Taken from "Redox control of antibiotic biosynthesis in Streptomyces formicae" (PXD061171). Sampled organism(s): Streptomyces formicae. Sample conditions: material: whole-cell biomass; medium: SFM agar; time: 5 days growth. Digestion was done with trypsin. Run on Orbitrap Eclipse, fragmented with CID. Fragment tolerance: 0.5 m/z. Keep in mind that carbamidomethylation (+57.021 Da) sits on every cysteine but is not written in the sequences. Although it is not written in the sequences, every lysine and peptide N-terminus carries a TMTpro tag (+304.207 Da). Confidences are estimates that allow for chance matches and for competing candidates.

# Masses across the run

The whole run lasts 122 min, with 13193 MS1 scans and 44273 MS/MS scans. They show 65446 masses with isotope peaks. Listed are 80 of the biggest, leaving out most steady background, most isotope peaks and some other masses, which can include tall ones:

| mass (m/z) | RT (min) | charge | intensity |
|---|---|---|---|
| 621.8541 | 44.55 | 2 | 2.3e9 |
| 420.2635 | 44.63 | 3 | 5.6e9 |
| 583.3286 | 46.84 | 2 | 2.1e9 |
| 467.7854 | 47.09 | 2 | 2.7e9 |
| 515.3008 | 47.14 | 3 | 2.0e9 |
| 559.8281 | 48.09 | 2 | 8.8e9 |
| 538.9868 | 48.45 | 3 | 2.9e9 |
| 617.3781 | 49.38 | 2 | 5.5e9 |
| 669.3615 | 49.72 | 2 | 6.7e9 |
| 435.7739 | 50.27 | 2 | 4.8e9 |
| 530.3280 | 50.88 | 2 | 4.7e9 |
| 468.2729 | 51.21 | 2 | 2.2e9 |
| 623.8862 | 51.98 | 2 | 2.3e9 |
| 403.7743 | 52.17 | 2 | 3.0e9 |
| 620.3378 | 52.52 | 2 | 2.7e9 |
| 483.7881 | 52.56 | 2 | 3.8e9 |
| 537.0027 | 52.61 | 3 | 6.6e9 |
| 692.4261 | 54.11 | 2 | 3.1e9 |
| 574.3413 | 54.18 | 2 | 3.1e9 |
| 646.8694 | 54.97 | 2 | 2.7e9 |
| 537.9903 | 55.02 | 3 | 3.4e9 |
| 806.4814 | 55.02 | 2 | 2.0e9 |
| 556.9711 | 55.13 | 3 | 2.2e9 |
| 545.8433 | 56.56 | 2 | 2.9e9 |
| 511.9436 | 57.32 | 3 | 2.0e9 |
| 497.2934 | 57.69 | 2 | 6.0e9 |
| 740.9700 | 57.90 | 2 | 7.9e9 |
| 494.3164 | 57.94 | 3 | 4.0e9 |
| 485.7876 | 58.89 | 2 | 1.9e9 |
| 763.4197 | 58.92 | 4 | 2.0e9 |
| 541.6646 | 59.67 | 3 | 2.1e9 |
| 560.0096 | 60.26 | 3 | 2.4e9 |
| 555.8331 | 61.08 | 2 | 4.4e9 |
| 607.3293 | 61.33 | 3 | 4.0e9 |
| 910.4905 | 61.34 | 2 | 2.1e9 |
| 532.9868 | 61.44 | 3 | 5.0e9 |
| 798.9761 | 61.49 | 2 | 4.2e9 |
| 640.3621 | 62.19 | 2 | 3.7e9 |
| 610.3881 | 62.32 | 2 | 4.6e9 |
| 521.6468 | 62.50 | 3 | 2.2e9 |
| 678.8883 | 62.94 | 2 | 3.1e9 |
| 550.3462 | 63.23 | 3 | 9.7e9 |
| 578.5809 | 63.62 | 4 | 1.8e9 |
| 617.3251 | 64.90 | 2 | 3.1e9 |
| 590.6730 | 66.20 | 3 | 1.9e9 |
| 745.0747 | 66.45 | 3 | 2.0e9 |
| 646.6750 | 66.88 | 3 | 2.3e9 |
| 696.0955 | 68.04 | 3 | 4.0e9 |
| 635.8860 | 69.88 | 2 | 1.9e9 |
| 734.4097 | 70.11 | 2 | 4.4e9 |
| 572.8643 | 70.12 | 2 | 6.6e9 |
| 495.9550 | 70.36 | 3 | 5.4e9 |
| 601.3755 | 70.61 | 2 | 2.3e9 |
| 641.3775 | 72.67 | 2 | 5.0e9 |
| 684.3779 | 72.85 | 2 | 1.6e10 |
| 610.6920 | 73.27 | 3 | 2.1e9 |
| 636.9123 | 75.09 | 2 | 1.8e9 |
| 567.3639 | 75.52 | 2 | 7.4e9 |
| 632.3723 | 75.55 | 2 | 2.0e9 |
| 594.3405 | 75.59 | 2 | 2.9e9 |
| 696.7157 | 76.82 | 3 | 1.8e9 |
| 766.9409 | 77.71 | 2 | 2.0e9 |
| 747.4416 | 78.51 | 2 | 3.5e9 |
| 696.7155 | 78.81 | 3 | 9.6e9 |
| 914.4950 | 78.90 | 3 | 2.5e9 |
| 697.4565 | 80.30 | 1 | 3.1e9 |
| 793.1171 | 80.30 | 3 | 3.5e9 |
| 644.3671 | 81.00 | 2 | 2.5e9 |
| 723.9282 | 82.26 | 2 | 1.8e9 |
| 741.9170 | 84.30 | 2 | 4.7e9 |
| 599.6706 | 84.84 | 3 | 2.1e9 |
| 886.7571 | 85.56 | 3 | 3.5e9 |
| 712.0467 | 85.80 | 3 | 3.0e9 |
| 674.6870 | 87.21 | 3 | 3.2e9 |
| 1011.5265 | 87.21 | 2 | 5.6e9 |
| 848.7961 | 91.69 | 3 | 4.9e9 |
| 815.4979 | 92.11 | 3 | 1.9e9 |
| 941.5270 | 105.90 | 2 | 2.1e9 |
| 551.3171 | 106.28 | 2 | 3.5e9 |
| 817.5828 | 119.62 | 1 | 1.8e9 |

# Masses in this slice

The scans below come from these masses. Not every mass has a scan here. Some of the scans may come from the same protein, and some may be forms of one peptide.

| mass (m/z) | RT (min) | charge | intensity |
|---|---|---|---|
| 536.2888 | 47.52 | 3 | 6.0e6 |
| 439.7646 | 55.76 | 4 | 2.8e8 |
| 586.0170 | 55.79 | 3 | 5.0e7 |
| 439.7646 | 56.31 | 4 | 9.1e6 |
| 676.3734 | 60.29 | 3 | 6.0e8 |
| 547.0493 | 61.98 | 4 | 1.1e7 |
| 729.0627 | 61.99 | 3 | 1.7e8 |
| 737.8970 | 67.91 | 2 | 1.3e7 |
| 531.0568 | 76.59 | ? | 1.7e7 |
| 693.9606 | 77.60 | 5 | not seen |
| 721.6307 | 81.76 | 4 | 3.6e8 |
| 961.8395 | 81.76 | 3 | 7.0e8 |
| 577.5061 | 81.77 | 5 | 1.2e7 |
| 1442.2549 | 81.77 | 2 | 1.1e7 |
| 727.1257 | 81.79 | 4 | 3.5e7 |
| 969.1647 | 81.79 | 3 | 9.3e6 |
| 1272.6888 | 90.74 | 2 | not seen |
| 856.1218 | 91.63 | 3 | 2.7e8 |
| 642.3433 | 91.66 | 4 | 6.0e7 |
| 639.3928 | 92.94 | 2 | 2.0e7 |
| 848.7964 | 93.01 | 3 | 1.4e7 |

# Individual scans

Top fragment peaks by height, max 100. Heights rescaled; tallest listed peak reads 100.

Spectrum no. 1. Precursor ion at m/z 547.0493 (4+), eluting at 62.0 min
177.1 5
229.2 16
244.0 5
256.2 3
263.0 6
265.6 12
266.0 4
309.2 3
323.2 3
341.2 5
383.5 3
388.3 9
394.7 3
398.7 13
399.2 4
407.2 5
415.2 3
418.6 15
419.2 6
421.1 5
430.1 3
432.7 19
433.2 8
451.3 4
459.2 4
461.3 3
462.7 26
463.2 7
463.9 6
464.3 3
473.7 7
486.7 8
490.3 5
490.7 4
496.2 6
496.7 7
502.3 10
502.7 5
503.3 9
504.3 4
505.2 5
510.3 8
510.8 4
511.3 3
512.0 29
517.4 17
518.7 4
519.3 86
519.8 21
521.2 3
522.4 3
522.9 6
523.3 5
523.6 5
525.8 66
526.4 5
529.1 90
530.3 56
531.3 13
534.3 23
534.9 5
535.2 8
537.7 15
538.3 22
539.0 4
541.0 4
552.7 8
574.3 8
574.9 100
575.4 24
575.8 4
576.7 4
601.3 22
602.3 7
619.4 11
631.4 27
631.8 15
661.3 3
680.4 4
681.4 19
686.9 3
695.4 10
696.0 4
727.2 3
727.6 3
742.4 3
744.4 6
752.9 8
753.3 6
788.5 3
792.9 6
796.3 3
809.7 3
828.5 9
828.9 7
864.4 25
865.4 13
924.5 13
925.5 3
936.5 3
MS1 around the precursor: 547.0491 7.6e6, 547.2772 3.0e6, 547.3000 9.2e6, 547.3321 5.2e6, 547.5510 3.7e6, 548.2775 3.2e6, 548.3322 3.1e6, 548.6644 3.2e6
Hits: {"ASAFDQIDKAPEER": 0.99}
Protein: Elongation factor Tu (tuf, A0A291QDM5)
Peaks accounted for:
  433.2 y3
  463.2 b2
  502.3 y10^3+
  510.3 b7-H2O^2+
  517.4 y6^2+
  519.3 b7^2+
  530.3 y4
  531.3 y4 isotope
  534.3 b3
  574.9 y7^2+
  601.3 y5
  602.3 y5 isotope
  631.4 y8^2+
  681.4 b4
  695.4 y9^2+
  752.9 y10^2+
  796.3 b5
  828.5 b10^2+
  924.5 b6
  925.5 b6 isotope

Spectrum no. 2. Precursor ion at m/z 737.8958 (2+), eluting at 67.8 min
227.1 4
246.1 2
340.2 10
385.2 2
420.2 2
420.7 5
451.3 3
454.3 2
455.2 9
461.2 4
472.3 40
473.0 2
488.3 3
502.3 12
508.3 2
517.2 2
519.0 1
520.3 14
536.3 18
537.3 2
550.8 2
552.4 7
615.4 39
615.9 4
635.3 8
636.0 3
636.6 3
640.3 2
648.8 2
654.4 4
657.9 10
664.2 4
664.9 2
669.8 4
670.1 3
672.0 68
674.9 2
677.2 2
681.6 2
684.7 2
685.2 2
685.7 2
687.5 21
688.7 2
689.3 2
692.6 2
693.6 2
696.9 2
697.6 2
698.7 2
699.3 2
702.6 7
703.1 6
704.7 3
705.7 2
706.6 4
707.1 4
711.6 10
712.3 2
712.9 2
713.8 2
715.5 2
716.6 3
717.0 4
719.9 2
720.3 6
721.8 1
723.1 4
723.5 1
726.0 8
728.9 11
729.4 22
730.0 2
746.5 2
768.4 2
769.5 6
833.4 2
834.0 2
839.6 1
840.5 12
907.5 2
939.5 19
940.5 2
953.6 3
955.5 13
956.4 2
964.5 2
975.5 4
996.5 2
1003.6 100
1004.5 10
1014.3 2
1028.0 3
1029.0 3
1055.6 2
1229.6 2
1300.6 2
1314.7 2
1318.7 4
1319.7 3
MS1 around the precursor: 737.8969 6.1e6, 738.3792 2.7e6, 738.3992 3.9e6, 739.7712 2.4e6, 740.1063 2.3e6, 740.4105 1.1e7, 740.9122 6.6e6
Hits: {"VLHDAYPELN": 0.99}
Protein: Elongation factor Tu (tuf, A0A291QDM5)
Peaks accounted for:
  246.1 y2
  455.2 y4-NH3
  472.3 y4
  502.3 b6^2+
  517.2 b2
  536.3 y9^2+
  615.4 b8^2+
  635.3 y5
  654.4 b3
  672.0 b9^2+
  689.3 y6-NH3
  728.9 parent-H2O^2+
  769.5 b4
  840.5 b5
  1003.6 b6
  1004.5 b6 isotope

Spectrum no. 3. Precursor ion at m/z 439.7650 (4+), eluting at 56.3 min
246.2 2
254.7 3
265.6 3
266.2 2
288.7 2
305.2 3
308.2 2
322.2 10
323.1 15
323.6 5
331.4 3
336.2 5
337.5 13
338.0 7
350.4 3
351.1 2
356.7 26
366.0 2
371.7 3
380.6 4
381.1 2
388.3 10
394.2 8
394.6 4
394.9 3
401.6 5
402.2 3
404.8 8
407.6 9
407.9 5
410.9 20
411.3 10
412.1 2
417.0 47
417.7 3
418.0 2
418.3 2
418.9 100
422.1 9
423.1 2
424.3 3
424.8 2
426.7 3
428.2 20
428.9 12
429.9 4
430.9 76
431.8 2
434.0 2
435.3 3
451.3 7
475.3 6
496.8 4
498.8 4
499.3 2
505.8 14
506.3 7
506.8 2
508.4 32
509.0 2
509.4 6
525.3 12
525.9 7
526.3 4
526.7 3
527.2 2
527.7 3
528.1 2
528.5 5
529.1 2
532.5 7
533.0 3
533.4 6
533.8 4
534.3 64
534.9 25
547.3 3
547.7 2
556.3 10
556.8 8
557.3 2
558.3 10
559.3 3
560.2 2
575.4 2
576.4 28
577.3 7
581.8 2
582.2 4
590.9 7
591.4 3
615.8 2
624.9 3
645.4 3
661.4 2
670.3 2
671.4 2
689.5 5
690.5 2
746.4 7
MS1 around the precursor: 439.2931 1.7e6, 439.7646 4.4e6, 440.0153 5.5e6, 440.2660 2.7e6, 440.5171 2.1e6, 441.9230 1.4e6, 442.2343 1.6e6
Hits: {"IGTIGHIDHGK": 0.99}
Protein: Elongation factor Tu (tuf, A0A291QDM5)
Peaks accounted for:
  323.1 y3^2+
  356.7 y7^3+
  417.0 b9^3+
  418.3 b1
  428.2 y9^3+ or y5-H2O^2+
  451.3 y1
  475.3 b2
  505.8 y6^2+
  508.4 y2
  525.3 y7-H2O^2+
  534.3 y7^2+
  556.3 b8^2+
  558.3 b3-H2O
  559.3 b3-H2O isotope
  576.4 b3
  577.3 b3 isotope
  645.4 y3
  689.5 b4
  690.5 b4 isotope
  746.4 b5

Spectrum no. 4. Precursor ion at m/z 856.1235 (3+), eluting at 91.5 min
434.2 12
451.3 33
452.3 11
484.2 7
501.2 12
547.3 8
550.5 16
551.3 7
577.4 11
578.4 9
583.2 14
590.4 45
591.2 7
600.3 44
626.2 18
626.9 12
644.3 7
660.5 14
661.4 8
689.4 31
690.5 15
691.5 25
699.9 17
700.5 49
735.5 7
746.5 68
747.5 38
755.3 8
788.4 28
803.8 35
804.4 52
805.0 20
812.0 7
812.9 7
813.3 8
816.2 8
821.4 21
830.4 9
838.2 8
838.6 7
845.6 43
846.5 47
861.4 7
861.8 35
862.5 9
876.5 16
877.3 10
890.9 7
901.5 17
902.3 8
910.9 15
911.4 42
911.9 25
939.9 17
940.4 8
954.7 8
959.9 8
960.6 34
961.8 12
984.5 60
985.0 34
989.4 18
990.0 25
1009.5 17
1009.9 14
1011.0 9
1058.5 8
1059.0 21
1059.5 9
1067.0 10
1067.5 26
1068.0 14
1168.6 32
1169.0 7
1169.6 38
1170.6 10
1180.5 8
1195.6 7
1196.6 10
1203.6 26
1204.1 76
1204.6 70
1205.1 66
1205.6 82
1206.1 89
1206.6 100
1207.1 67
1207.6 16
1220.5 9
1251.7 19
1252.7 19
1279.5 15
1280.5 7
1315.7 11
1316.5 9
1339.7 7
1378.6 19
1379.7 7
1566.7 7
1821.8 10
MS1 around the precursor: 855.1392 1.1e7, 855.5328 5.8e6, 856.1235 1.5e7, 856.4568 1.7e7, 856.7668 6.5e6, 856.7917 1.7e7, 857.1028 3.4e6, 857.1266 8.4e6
Hits: {"ELLSEYEFPGDDVPVVK + a sodium ion in place of a proton (+21.982 Da) (site open)": 0.90}
Protein: Elongation factor Tu (tuf, A0A291QDM5)
Peaks accounted for:
  434.2 b1
  451.3 y1
  452.3 y1 isotope
  547.3 b2
  550.5 y2
  551.3 y2 isotope
  660.5 b3
  699.9 y10^2+
  735.5 b10^2+
  746.5 y4
  803.8 b11^2+
  845.6 y5
  861.8 b12^2+
  876.5 b5
  877.3 b5 isotope
  911.4 b13^2+
  960.6 y6
  961.8 y6 isotope
  1009.5 b15^2+
  1067.5 y16^2+
  1168.6 b7
  1251.7 y9
  1252.7 y9 isotope
  1315.7 b8
  1316.5 b8 isotope

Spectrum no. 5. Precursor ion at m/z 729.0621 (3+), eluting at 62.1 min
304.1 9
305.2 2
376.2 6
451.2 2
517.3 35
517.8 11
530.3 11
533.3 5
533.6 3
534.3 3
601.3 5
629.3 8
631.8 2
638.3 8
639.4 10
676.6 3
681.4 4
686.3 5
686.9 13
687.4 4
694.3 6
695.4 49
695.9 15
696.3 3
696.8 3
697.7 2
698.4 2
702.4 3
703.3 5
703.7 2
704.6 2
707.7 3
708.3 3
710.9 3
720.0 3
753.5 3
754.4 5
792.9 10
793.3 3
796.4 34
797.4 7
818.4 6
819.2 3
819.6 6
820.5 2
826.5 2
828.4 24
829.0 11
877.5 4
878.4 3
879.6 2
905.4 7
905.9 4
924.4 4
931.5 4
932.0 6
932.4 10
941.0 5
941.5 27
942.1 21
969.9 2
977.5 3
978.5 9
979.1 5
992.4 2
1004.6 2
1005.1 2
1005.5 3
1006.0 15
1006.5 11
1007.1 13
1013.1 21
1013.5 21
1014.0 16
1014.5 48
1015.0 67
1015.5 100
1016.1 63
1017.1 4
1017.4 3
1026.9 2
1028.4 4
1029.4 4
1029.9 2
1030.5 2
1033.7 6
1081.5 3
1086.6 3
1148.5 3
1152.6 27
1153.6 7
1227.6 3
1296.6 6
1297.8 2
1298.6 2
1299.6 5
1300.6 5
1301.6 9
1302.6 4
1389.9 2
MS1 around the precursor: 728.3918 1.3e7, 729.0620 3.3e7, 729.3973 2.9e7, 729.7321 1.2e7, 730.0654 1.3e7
Same neutral mass as scan 1, at another charge and at about the same time. Shared peaks include that scan's b4, b5, b6, b10^2+, y4, y5, y6^2+ and y9^2+.
Hits: {"ASAFDQIDKAPEER": 0.99}
Protein: Elongation factor Tu (tuf, A0A291QDM5)
Peaks accounted for:
  304.1 y2
  376.2 b1
  517.3 y6^2+
  530.3 y4
  601.3 y5
  681.4 b4
  695.4 y9^2+
  792.9 b9^2+
  796.4 b5
  797.4 b5 isotope
  826.5 y11^2+
  828.4 b10^2+
  924.4 b6
  932.4 b12-H2O^2+
  941.5 b12^2+
  1006.0 b13^2+
  1015.5 y6-H2O
  1033.7 y6
  1148.5 y7
  1152.6 b8
  1153.6 b8 isotope
  1389.9 y9

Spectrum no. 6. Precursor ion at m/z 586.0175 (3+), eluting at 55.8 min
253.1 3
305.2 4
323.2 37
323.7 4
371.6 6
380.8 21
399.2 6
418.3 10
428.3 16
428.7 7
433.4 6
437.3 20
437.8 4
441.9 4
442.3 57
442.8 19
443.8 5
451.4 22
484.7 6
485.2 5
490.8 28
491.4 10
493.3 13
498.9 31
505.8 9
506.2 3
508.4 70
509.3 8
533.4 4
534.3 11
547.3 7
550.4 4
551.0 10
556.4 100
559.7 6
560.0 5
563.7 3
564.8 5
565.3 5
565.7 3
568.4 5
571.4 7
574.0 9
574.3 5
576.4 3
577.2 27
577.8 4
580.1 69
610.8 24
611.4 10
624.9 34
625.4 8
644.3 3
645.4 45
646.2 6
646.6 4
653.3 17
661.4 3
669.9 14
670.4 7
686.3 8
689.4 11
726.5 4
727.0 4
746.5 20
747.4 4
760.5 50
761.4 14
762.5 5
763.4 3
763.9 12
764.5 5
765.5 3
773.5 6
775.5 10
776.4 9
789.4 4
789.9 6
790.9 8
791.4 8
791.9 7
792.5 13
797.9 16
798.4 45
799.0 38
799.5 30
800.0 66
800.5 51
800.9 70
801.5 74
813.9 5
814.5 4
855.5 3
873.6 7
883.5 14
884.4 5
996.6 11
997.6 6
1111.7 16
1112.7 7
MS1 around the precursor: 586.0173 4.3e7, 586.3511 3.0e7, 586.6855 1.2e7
Same neutral mass as scan 3, in a different charge state. The peaks in common include scan 3's b5, b8^2+, y1, y2, y3, y3^2+, y6^2+ and y7^2+.
Hits: {"IGTIGHIDHGK": 0.99}
Protein: Elongation factor Tu (tuf, A0A291QDM5)
Peaks accounted for:
  323.2 y3^2+
  380.8 y4^2+
  418.3 b1
  428.3 y9^3+ or y5-H2O^2+
  437.3 y5^2+
  442.3 b6^2+
  451.4 y1
  491.4 y2-NH3
  498.9 b7^2+
  505.8 y6^2+
  508.4 y2
  509.3 y2 isotope
  534.3 y7^2+
  556.4 b8^2+
  576.4 b3
  580.1 parent-H2O^3+
  624.9 b9^2+
  645.4 y3
  646.2 y3 isotope
  653.3 b10^2+
  669.9 y10^2+
  689.4 b4
  746.5 b5
  747.4 b5 isotope
  760.5 y4
  761.4 y4 isotope
  873.6 y5
  883.5 b6
  884.4 b6 isotope
  996.6 b7
  997.6 b7 isotope
  1111.7 b8
  1112.7 b8 isotope

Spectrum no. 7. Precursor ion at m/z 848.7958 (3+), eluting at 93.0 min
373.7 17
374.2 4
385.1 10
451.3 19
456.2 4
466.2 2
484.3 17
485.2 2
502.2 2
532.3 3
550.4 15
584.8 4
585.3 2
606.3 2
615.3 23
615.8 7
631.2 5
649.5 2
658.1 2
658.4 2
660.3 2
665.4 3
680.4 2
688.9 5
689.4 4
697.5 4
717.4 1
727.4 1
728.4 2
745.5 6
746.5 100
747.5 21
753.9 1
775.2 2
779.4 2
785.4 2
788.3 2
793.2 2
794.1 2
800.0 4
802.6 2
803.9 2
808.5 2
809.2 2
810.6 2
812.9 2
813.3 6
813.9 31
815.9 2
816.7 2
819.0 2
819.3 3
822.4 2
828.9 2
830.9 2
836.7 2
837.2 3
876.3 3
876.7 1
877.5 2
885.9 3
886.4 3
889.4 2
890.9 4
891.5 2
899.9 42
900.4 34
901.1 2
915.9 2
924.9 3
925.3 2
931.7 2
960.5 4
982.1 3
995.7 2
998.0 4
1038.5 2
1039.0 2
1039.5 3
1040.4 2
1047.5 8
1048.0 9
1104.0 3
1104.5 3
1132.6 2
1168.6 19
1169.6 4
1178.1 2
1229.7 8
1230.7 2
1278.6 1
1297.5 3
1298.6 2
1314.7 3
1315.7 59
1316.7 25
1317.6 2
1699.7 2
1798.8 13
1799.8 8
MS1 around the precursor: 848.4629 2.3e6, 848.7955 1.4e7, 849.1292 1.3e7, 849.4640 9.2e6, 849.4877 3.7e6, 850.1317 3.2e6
Against scan 4, this peptide measures about 21.98 Da lighter. Recurring here: scan 4's b7, b8, y1, y2, y4 and y6. Moved by the same mass, divided by the ion's charge: that scan's b13^2+ to 900.4, b15^2+ to 998.0, y9 to 1229.7, y10^2+ to 688.9.
Hits: {"ELLSEYEFPGDDVPVVK": 0.99}
Protein: Elongation factor Tu (tuf, A0A291QDM5)
Peaks accounted for:
  373.7 y4^2+
  451.3 y1
  550.4 y2
  615.3 y9^2+
  688.9 y10^2+
  746.5 y4
  900.4 b13^2+
  960.5 y6
  998.0 b15^2+
  1038.5 b16-H2O^2+
  1039.5 b6
  1040.4 b6 isotope
  1048.0 b16^2+
  1132.6 y8
  1168.6 b7
  1169.6 b7 isotope
  1229.7 y9
  1230.7 y9 isotope
  1315.7 b8
  1316.7 b8 isotope
  1798.8 b13
  1799.8 b13 isotope

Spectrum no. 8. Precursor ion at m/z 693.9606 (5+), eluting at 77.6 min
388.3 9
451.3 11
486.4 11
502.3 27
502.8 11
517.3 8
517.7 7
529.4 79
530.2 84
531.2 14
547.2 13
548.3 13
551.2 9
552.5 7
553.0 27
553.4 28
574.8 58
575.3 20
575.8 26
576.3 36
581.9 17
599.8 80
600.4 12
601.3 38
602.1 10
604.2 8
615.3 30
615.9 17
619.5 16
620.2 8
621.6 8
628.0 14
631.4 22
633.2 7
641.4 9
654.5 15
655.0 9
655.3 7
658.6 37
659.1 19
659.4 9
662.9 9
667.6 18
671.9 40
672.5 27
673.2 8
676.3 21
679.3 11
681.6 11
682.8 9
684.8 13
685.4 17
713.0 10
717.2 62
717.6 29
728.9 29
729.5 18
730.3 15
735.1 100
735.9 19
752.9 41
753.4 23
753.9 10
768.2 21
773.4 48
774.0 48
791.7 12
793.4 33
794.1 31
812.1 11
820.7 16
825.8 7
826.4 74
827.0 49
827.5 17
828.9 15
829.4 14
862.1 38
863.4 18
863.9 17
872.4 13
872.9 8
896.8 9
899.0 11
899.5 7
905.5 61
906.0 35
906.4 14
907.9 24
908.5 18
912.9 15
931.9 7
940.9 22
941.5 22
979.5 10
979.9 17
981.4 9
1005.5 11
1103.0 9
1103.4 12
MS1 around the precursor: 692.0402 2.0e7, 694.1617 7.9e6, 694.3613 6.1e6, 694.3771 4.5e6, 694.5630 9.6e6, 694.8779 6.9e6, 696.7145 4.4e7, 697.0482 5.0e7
Relative to scan 1, this peptide measures about 1280.60 Da heavier. Shared peaks include scan 1's y4, y5 and y10^2+.
Hits: {"VLHDAYPELNEASAFDQIDKAPEER": 0.99}
Protein: Elongation factor Tu (tuf, A0A291QDM5)
Peaks accounted for:
  517.3 b2 or y6^2+
  530.2 y4
  531.2 y4 isotope
  601.3 y5
  602.1 y5 isotope
  604.2 y13^3+
  615.3 b8^2+
  654.5 b3
  671.9 b9^2+
  752.9 y10^2+
  793.4 b11^2+
  826.4 y11^2+
  828.9 b12^2+
  862.1 y12^2+
  872.4 b13^2+
  905.5 y13^2+
  907.9 b14^2+
  931.9 y14-H2O^2+
  940.9 y14^2+
  981.4 b15^2+
  1005.5 y15^2+
  1103.0 b17^2+

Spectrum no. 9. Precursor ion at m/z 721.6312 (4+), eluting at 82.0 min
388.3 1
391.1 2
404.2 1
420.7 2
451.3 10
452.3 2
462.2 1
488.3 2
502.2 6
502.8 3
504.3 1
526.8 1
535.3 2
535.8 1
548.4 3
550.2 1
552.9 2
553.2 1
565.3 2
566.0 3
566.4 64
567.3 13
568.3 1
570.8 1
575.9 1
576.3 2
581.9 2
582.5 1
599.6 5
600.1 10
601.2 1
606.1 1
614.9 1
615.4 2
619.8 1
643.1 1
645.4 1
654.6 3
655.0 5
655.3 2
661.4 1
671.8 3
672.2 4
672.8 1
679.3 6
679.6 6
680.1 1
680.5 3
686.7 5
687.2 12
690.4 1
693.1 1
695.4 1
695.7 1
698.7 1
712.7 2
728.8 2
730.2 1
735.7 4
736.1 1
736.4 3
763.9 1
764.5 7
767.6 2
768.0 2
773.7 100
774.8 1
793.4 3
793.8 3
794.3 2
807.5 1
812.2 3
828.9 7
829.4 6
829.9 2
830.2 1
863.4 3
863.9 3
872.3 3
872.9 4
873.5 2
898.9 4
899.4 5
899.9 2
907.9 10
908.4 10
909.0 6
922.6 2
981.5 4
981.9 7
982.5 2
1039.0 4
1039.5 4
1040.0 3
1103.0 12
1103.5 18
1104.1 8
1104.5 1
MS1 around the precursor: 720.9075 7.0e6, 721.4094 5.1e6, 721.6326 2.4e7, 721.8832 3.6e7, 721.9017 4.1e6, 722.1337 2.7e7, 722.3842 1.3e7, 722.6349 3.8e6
Compared with scan 8, this peptide measures about 582.27 Da lighter. Shared peaks include scan 8's b11^2+, b12^2+, b14^2+ and b15^2+.
Hits: {"VLHDAYPELNEASAFDQIDK": 0.99}
Protein: Elongation factor Tu (tuf, A0A291QDM5)
Peaks accounted for:
  451.3 y1
  452.3 y1 isotope
  566.4 y2
  567.3 y2 isotope
  793.4 b11^2+
  828.9 b12^2+
  908.4 b14^2+
  922.6 y5
  981.5 b15^2+
  1039.0 b16^2+
  1103.5 b17^2+

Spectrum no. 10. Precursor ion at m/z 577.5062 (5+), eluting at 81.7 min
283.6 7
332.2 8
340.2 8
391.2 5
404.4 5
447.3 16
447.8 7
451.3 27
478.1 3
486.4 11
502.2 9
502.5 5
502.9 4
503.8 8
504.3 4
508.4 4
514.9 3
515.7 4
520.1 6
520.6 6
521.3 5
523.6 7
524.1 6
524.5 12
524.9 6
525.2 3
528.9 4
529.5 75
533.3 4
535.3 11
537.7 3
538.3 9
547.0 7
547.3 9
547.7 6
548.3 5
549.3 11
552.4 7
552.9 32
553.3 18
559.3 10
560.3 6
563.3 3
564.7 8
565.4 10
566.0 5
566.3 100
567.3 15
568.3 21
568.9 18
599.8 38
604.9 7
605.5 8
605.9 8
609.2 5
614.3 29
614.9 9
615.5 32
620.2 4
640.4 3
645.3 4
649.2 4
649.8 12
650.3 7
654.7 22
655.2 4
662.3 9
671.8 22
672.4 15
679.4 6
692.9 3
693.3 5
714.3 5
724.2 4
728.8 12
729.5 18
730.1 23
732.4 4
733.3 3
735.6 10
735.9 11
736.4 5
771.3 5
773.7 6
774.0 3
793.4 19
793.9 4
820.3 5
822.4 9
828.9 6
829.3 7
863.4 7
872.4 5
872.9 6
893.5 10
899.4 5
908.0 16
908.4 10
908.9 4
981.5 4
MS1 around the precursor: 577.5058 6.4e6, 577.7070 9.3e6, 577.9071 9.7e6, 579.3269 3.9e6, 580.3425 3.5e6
Same neutral mass as scan 9, at another charge and at about the same time. Recurring here: that scan's b11^2+, b14^2+, y1 and y2.
Hits: {"VLHDAYPELNEASAFDQIDK": 0.99}
Protein: Elongation factor Tu (tuf, A0A291QDM5)
Peaks accounted for:
  451.3 y1
  535.3 y6^2+
  549.3 y2-NH3
  566.3 y2
  567.3 y2 isotope
  614.3 y8^2+
  615.5 b8^2+
  649.8 y9^2+
  671.8 b9^2+
  679.4 y3
  728.8 b10^2+
  793.4 b11^2+
  822.4 b5-H2O
  908.0 b14^2+

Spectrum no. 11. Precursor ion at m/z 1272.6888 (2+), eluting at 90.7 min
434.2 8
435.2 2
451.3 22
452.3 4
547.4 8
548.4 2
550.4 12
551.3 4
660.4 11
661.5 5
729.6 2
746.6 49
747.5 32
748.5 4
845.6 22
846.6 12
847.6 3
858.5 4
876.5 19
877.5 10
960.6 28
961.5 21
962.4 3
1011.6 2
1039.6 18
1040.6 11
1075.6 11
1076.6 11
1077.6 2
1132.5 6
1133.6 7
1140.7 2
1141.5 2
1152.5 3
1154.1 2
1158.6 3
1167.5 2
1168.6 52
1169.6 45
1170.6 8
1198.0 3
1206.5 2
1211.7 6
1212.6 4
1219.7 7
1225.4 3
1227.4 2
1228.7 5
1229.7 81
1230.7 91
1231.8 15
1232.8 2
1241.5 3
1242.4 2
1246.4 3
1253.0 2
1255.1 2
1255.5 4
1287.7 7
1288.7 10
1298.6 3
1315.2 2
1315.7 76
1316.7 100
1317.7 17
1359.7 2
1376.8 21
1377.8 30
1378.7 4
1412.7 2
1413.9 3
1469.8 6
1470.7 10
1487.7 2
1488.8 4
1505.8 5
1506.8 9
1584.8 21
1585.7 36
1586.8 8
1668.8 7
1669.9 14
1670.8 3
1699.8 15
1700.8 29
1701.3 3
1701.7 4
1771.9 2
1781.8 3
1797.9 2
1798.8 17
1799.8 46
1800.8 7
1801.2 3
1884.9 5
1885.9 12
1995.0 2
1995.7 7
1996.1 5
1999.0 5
The same neutral mass as scan 7, in a different charge state, but 2 min earlier. The peaks in common include scan 7's b8, b13, y1, y2, y4, y6, y8 and y9.
Hits: {"ELLSEYEFPGDDVPVVK": 0.99}
Protein: Elongation factor Tu (tuf, A0A291QDM5)
Peaks accounted for:
  434.2 b1
  435.2 b1 isotope
  451.3 y1
  452.3 y1 isotope
  547.4 b2
  548.4 b2 isotope
  550.4 y2
  551.3 y2 isotope
  660.4 b3
  661.5 b3 isotope
  746.6 y4
  845.6 y5
  846.6 y5 isotope
  858.5 b5-H2O
  876.5 b5
  877.5 b5 isotope
  960.6 y6
  961.5 y6 isotope
  1011.6 a6
  1039.6 b6
  1040.6 b6 isotope
  1075.6 y7
  1132.5 y8
  1140.7 a7
  1168.6 b7
  1169.6 b7 isotope
  1211.7 y9-H2O
  1229.7 y9
  1287.7 a8
  1298.6 b8-NH3
  1315.7 b8
  1359.7 y10-NH3
  1376.8 y10
  1412.7 b9
  1469.8 b10
  1487.7 y11-H2O
  1488.8 y11-NH3
  1505.8 y11
  1584.8 b11
  1668.8 y12
  1699.8 b12
  1797.9 y13
  1798.8 b13
  1884.9 y14
  1995.0 b15

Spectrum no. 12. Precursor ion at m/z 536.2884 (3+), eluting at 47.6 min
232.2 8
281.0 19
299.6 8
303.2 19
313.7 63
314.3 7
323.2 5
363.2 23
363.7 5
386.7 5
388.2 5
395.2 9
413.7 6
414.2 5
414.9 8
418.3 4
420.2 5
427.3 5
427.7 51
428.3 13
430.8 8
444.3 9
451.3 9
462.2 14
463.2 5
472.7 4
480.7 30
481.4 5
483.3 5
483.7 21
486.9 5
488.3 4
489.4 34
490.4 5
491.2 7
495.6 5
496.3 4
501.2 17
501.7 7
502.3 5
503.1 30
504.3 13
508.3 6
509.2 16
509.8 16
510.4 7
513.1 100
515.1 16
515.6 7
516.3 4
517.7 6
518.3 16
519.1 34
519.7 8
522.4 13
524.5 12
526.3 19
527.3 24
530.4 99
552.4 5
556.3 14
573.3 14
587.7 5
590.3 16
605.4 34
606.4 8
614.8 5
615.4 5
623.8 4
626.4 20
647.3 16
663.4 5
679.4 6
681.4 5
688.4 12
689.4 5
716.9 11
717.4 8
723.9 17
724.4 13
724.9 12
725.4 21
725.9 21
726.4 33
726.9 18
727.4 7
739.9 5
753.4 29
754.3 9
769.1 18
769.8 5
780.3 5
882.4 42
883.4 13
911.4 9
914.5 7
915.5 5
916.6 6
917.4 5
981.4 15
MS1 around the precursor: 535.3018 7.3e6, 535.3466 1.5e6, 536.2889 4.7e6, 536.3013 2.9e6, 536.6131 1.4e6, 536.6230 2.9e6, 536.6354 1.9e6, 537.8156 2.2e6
Hits: {"IAHVEYQTEGR": 0.99}
Protein: Elongation factor Tu (tuf, A0A291QDM5)
Peaks accounted for:
  232.2 y2
  313.7 b3^2+
  418.3 b1
  427.7 b5^2+
  444.3 y4-H2O
  462.2 y4
  463.2 y4 isotope
  489.4 b2
  490.4 b2 isotope
  509.8 b6^2+
  530.4 parent-H2O^3+
  573.3 b7^2+ or y5-NH3
  590.3 y5
  626.4 b3
  688.4 b9^2+
  716.9 b10^2+
  753.4 y6
  754.3 y6 isotope
  882.4 y7
  883.4 y7 isotope
  981.4 y8

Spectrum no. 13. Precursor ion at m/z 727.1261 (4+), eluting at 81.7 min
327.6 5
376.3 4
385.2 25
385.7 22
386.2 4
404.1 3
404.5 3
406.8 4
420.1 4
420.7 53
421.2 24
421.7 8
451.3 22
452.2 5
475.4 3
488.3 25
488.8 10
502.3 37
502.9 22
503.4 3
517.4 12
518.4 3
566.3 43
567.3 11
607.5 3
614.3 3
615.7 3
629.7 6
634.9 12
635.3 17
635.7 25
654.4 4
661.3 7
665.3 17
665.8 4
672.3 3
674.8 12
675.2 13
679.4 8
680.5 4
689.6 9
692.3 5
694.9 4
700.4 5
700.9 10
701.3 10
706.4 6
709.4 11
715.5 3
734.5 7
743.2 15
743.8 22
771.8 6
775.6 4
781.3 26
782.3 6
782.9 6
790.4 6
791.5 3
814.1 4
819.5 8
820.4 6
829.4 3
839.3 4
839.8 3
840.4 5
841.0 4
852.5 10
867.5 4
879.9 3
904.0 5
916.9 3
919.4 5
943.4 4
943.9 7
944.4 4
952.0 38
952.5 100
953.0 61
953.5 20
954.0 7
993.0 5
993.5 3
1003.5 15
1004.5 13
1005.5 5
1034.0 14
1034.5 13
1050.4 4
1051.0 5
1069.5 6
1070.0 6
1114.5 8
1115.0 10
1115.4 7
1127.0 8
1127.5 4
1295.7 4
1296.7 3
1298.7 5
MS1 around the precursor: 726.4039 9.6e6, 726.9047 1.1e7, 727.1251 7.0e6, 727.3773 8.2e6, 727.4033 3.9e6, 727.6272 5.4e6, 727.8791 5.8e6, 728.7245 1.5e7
Compared with scan 9, this peptide measures about 21.98 Da heavier. Shared peaks include scan 9's y1 and y2. Moved by the same mass, divided by the ion's charge: that scan's b17^2+ to 1114.5.
Hits: {"VLHDAYPELNEASAFDQIDK with a sodium ion in place of a proton (+21.982 Da) (unlocalised)": 0.90}
Protein: Elongation factor Tu (tuf, A0A291QDM5)
Peaks accounted for:
  385.2 b4^2+
  420.7 b5^2+
  451.3 y1
  452.2 y1 isotope
  502.3 b6^2+
  517.4 b2
  518.4 b2 isotope
  566.3 y2
  567.3 y2 isotope
  654.4 b3
  679.4 y3
  680.5 y3 isotope
  840.4 b5
  952.5 y14^2+
  1003.5 b6
  1114.5 b17^2+
  1298.7 y9

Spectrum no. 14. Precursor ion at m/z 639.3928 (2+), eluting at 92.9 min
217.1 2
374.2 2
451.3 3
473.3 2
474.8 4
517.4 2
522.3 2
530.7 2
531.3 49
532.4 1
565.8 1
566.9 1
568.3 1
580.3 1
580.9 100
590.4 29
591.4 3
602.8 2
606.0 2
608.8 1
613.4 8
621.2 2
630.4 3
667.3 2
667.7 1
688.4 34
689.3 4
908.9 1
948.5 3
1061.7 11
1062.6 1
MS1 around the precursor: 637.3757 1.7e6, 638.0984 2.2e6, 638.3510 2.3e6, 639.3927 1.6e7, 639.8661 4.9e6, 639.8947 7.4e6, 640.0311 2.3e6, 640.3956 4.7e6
Hits: {"QVGVPYIVV": 0.99}
Protein: Elongation factor Tu (tuf, A0A291QDM5)
Peaks accounted for:
  217.1 y2
  590.4 y5
  591.4 y5 isotope
  630.4 parent-H2O^2+
  688.4 b4
  689.3 b4 isotope
  948.5 b6
  1061.7 b7
  1062.6 b7 isotope

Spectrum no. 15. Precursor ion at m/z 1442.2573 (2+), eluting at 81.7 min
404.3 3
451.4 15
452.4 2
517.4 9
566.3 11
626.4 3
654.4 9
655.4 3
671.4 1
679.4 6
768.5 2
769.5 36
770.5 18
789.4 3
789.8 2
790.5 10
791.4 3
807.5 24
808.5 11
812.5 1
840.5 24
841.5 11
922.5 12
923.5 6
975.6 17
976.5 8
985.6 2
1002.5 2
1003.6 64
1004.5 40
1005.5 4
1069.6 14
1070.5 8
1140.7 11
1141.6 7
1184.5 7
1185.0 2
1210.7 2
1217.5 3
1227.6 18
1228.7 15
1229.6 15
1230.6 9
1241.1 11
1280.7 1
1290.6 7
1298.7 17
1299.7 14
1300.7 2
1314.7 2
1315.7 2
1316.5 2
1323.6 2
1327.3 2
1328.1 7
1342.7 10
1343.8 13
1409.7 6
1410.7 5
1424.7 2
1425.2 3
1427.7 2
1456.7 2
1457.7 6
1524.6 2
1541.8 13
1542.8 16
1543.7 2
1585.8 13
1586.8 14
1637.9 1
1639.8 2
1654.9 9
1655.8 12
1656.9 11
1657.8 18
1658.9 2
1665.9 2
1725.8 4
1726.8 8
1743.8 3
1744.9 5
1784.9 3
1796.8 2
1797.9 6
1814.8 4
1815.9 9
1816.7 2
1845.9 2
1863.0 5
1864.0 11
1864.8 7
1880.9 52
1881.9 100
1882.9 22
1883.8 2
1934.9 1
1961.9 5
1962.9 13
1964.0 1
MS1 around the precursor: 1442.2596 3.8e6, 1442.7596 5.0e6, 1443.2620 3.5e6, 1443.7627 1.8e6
Same neutral mass as scan 9, in a different charge state and at about the same time. Recurring here: scan 9's y1, y2 and y5.
Hits: {"VLHDAYPELNEASAFDQIDK": 0.99}
Protein: Elongation factor Tu (tuf, A0A291QDM5)
Peaks accounted for:
  404.3 b1
  451.4 y1
  452.4 y1 isotope
  517.4 b2
  566.3 y2
  626.4 a3
  654.4 b3
  655.4 b3 isotope
  679.4 y3
  769.5 b4
  770.5 b4 isotope
  789.4 y4-H2O
  790.5 y4-NH3
  791.4 y4-NH3 isotope
  807.5 y4
  808.5 y4 isotope
  840.5 b5
  841.5 b5 isotope
  922.5 y5
  923.5 y5 isotope
  975.6 a6
  1003.6 b6
  1004.5 b6 isotope
  1069.6 y6
  1070.5 y6 isotope
  1140.7 y7
  1141.6 y7 isotope
  1184.5 y18^2+
  1227.6 y8
  1228.7 y8 isotope
  1229.6 b8
  1230.6 b8 isotope
  1298.7 y9
  1299.7 y9 isotope
  1342.7 b9
  1409.7 y10-H2O
  1541.8 y11
  1585.8 b11
  1586.8 b11 isotope
  1654.9 y12
  1656.9 b12
  1725.8 b13-H2O
  1726.8 b13-NH3
  1743.8 b13
  1796.8 b14-H2O
  1797.9 b14-NH3
  1814.8 b14
  1863.0 y14-H2O
  1864.0 y14-NH3
  1864.8 y14-NH3 isotope
  1880.9 y14
  1961.9 b15

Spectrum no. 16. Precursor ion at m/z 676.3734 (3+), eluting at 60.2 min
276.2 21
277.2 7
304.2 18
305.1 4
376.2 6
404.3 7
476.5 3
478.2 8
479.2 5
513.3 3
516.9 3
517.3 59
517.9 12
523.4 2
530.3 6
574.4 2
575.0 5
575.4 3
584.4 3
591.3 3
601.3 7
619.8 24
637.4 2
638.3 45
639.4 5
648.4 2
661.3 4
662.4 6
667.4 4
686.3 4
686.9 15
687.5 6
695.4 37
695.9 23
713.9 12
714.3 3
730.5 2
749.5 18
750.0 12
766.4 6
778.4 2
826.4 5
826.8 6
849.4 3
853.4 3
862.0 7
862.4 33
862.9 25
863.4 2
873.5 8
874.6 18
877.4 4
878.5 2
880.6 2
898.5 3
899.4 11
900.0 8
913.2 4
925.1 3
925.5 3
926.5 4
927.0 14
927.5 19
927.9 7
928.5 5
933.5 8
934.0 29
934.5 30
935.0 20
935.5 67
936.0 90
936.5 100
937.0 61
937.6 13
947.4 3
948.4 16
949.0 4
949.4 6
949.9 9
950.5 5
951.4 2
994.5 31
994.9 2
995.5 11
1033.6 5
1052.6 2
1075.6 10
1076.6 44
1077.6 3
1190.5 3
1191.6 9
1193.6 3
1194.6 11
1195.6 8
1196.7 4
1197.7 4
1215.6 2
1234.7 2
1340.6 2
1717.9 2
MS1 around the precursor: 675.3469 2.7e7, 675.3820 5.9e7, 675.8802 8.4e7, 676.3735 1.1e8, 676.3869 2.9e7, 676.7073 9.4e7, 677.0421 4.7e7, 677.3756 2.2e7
Relative to scan 5, the neutral mass is about 158.07 Da lighter. Shared peaks include scan 5's b1, y2, y4, y5, y6, y6^2+, y9^2+ and y11^2+. Shifted by that mass, divided by the ion's charge: that scan's b4 to 523.4 (b2 here), b5 to 638.3 (b3 here), b6 to 766.4 (b4 here), b8 to 994.5 (b6 here), b9^2+ to 713.9 (b7^2+ here).
Hits: {"AFDQIDKAPEER": 0.99}
Protein: Elongation factor Tu (tuf, A0A291QDM5)
Peaks accounted for:
  304.2 y2
  376.2 b1
  513.3 y4-NH3
  517.3 y6^2+
  523.4 b2
  530.3 y4
  575.0 y7^2+
  601.3 y5
  638.3 b3
  639.4 b3 isotope
  686.9 y9-NH3^2+ or y9-H2O^2+
  695.4 y9^2+
  713.9 b7^2+
  749.5 b8^2+
  766.4 b4
  826.4 y11^2+
  862.4 b10^2+
  927.5 b11^2+
  994.5 b6
  1033.6 y6

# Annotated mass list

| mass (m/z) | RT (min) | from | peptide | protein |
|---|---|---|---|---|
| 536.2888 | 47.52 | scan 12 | IAHVEYQTEGR | tuf |
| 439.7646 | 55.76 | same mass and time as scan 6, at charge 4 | IGTIGHIDHGK | tuf |
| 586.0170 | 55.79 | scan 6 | IGTIGHIDHGK | tuf |
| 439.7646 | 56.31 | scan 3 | IGTIGHIDHGK | tuf |
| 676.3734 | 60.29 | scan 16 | AFDQIDKAPEER | tuf |
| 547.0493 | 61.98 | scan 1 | ASAFDQIDKAPEER | tuf |
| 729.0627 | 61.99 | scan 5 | ASAFDQIDKAPEER | tuf |
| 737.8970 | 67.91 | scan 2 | VLHDAYPELN | tuf |
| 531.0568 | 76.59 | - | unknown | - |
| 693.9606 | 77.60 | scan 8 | VLHDAYPELNEASAFDQIDKAPEER | tuf |
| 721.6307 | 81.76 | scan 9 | VLHDAYPELNEASAFDQIDK | tuf |
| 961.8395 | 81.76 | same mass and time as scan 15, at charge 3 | VLHDAYPELNEASAFDQIDK | tuf |
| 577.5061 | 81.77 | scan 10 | VLHDAYPELNEASAFDQIDK | tuf |
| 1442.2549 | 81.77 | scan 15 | VLHDAYPELNEASAFDQIDK | tuf |
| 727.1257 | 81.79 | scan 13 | VLHDAYPELNEASAFDQIDK with a sodium ion in place of a proton (+21.982 Da) (unlocalised) | tuf |
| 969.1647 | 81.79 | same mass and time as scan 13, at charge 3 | VLHDAYPELNEASAFDQIDK + a sodium ion in place of a proton (+21.982 Da) (site open) | tuf |
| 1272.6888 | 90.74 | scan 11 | ELLSEYEFPGDDVPVVK | tuf |
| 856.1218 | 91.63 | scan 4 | ELLSEYEFPGDDVPVVK with a sodium ion in place of a proton (+21.982 Da); the site is not settled | tuf |
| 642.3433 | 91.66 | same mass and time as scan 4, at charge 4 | ELLSEYEFPGDDVPVVK with a sodium ion in place of a proton (+21.982 Da) (unlocalised) | tuf |
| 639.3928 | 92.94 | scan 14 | QVGVPYIVV | tuf |
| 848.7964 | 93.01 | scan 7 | ELLSEYEFPGDDVPVVK | tuf |

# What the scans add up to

- Scans 1, 2, 3, 4, 5, 6, 7, 8, 9, 10, 11, 12, 13, 14, 15 and 16: 9 peptides of Elongation factor Tu (tuf, A0A291QDM5). These scans cover residues 15-25, 35-59, 67-77, 127-135 and 158-174 of its 397 residues.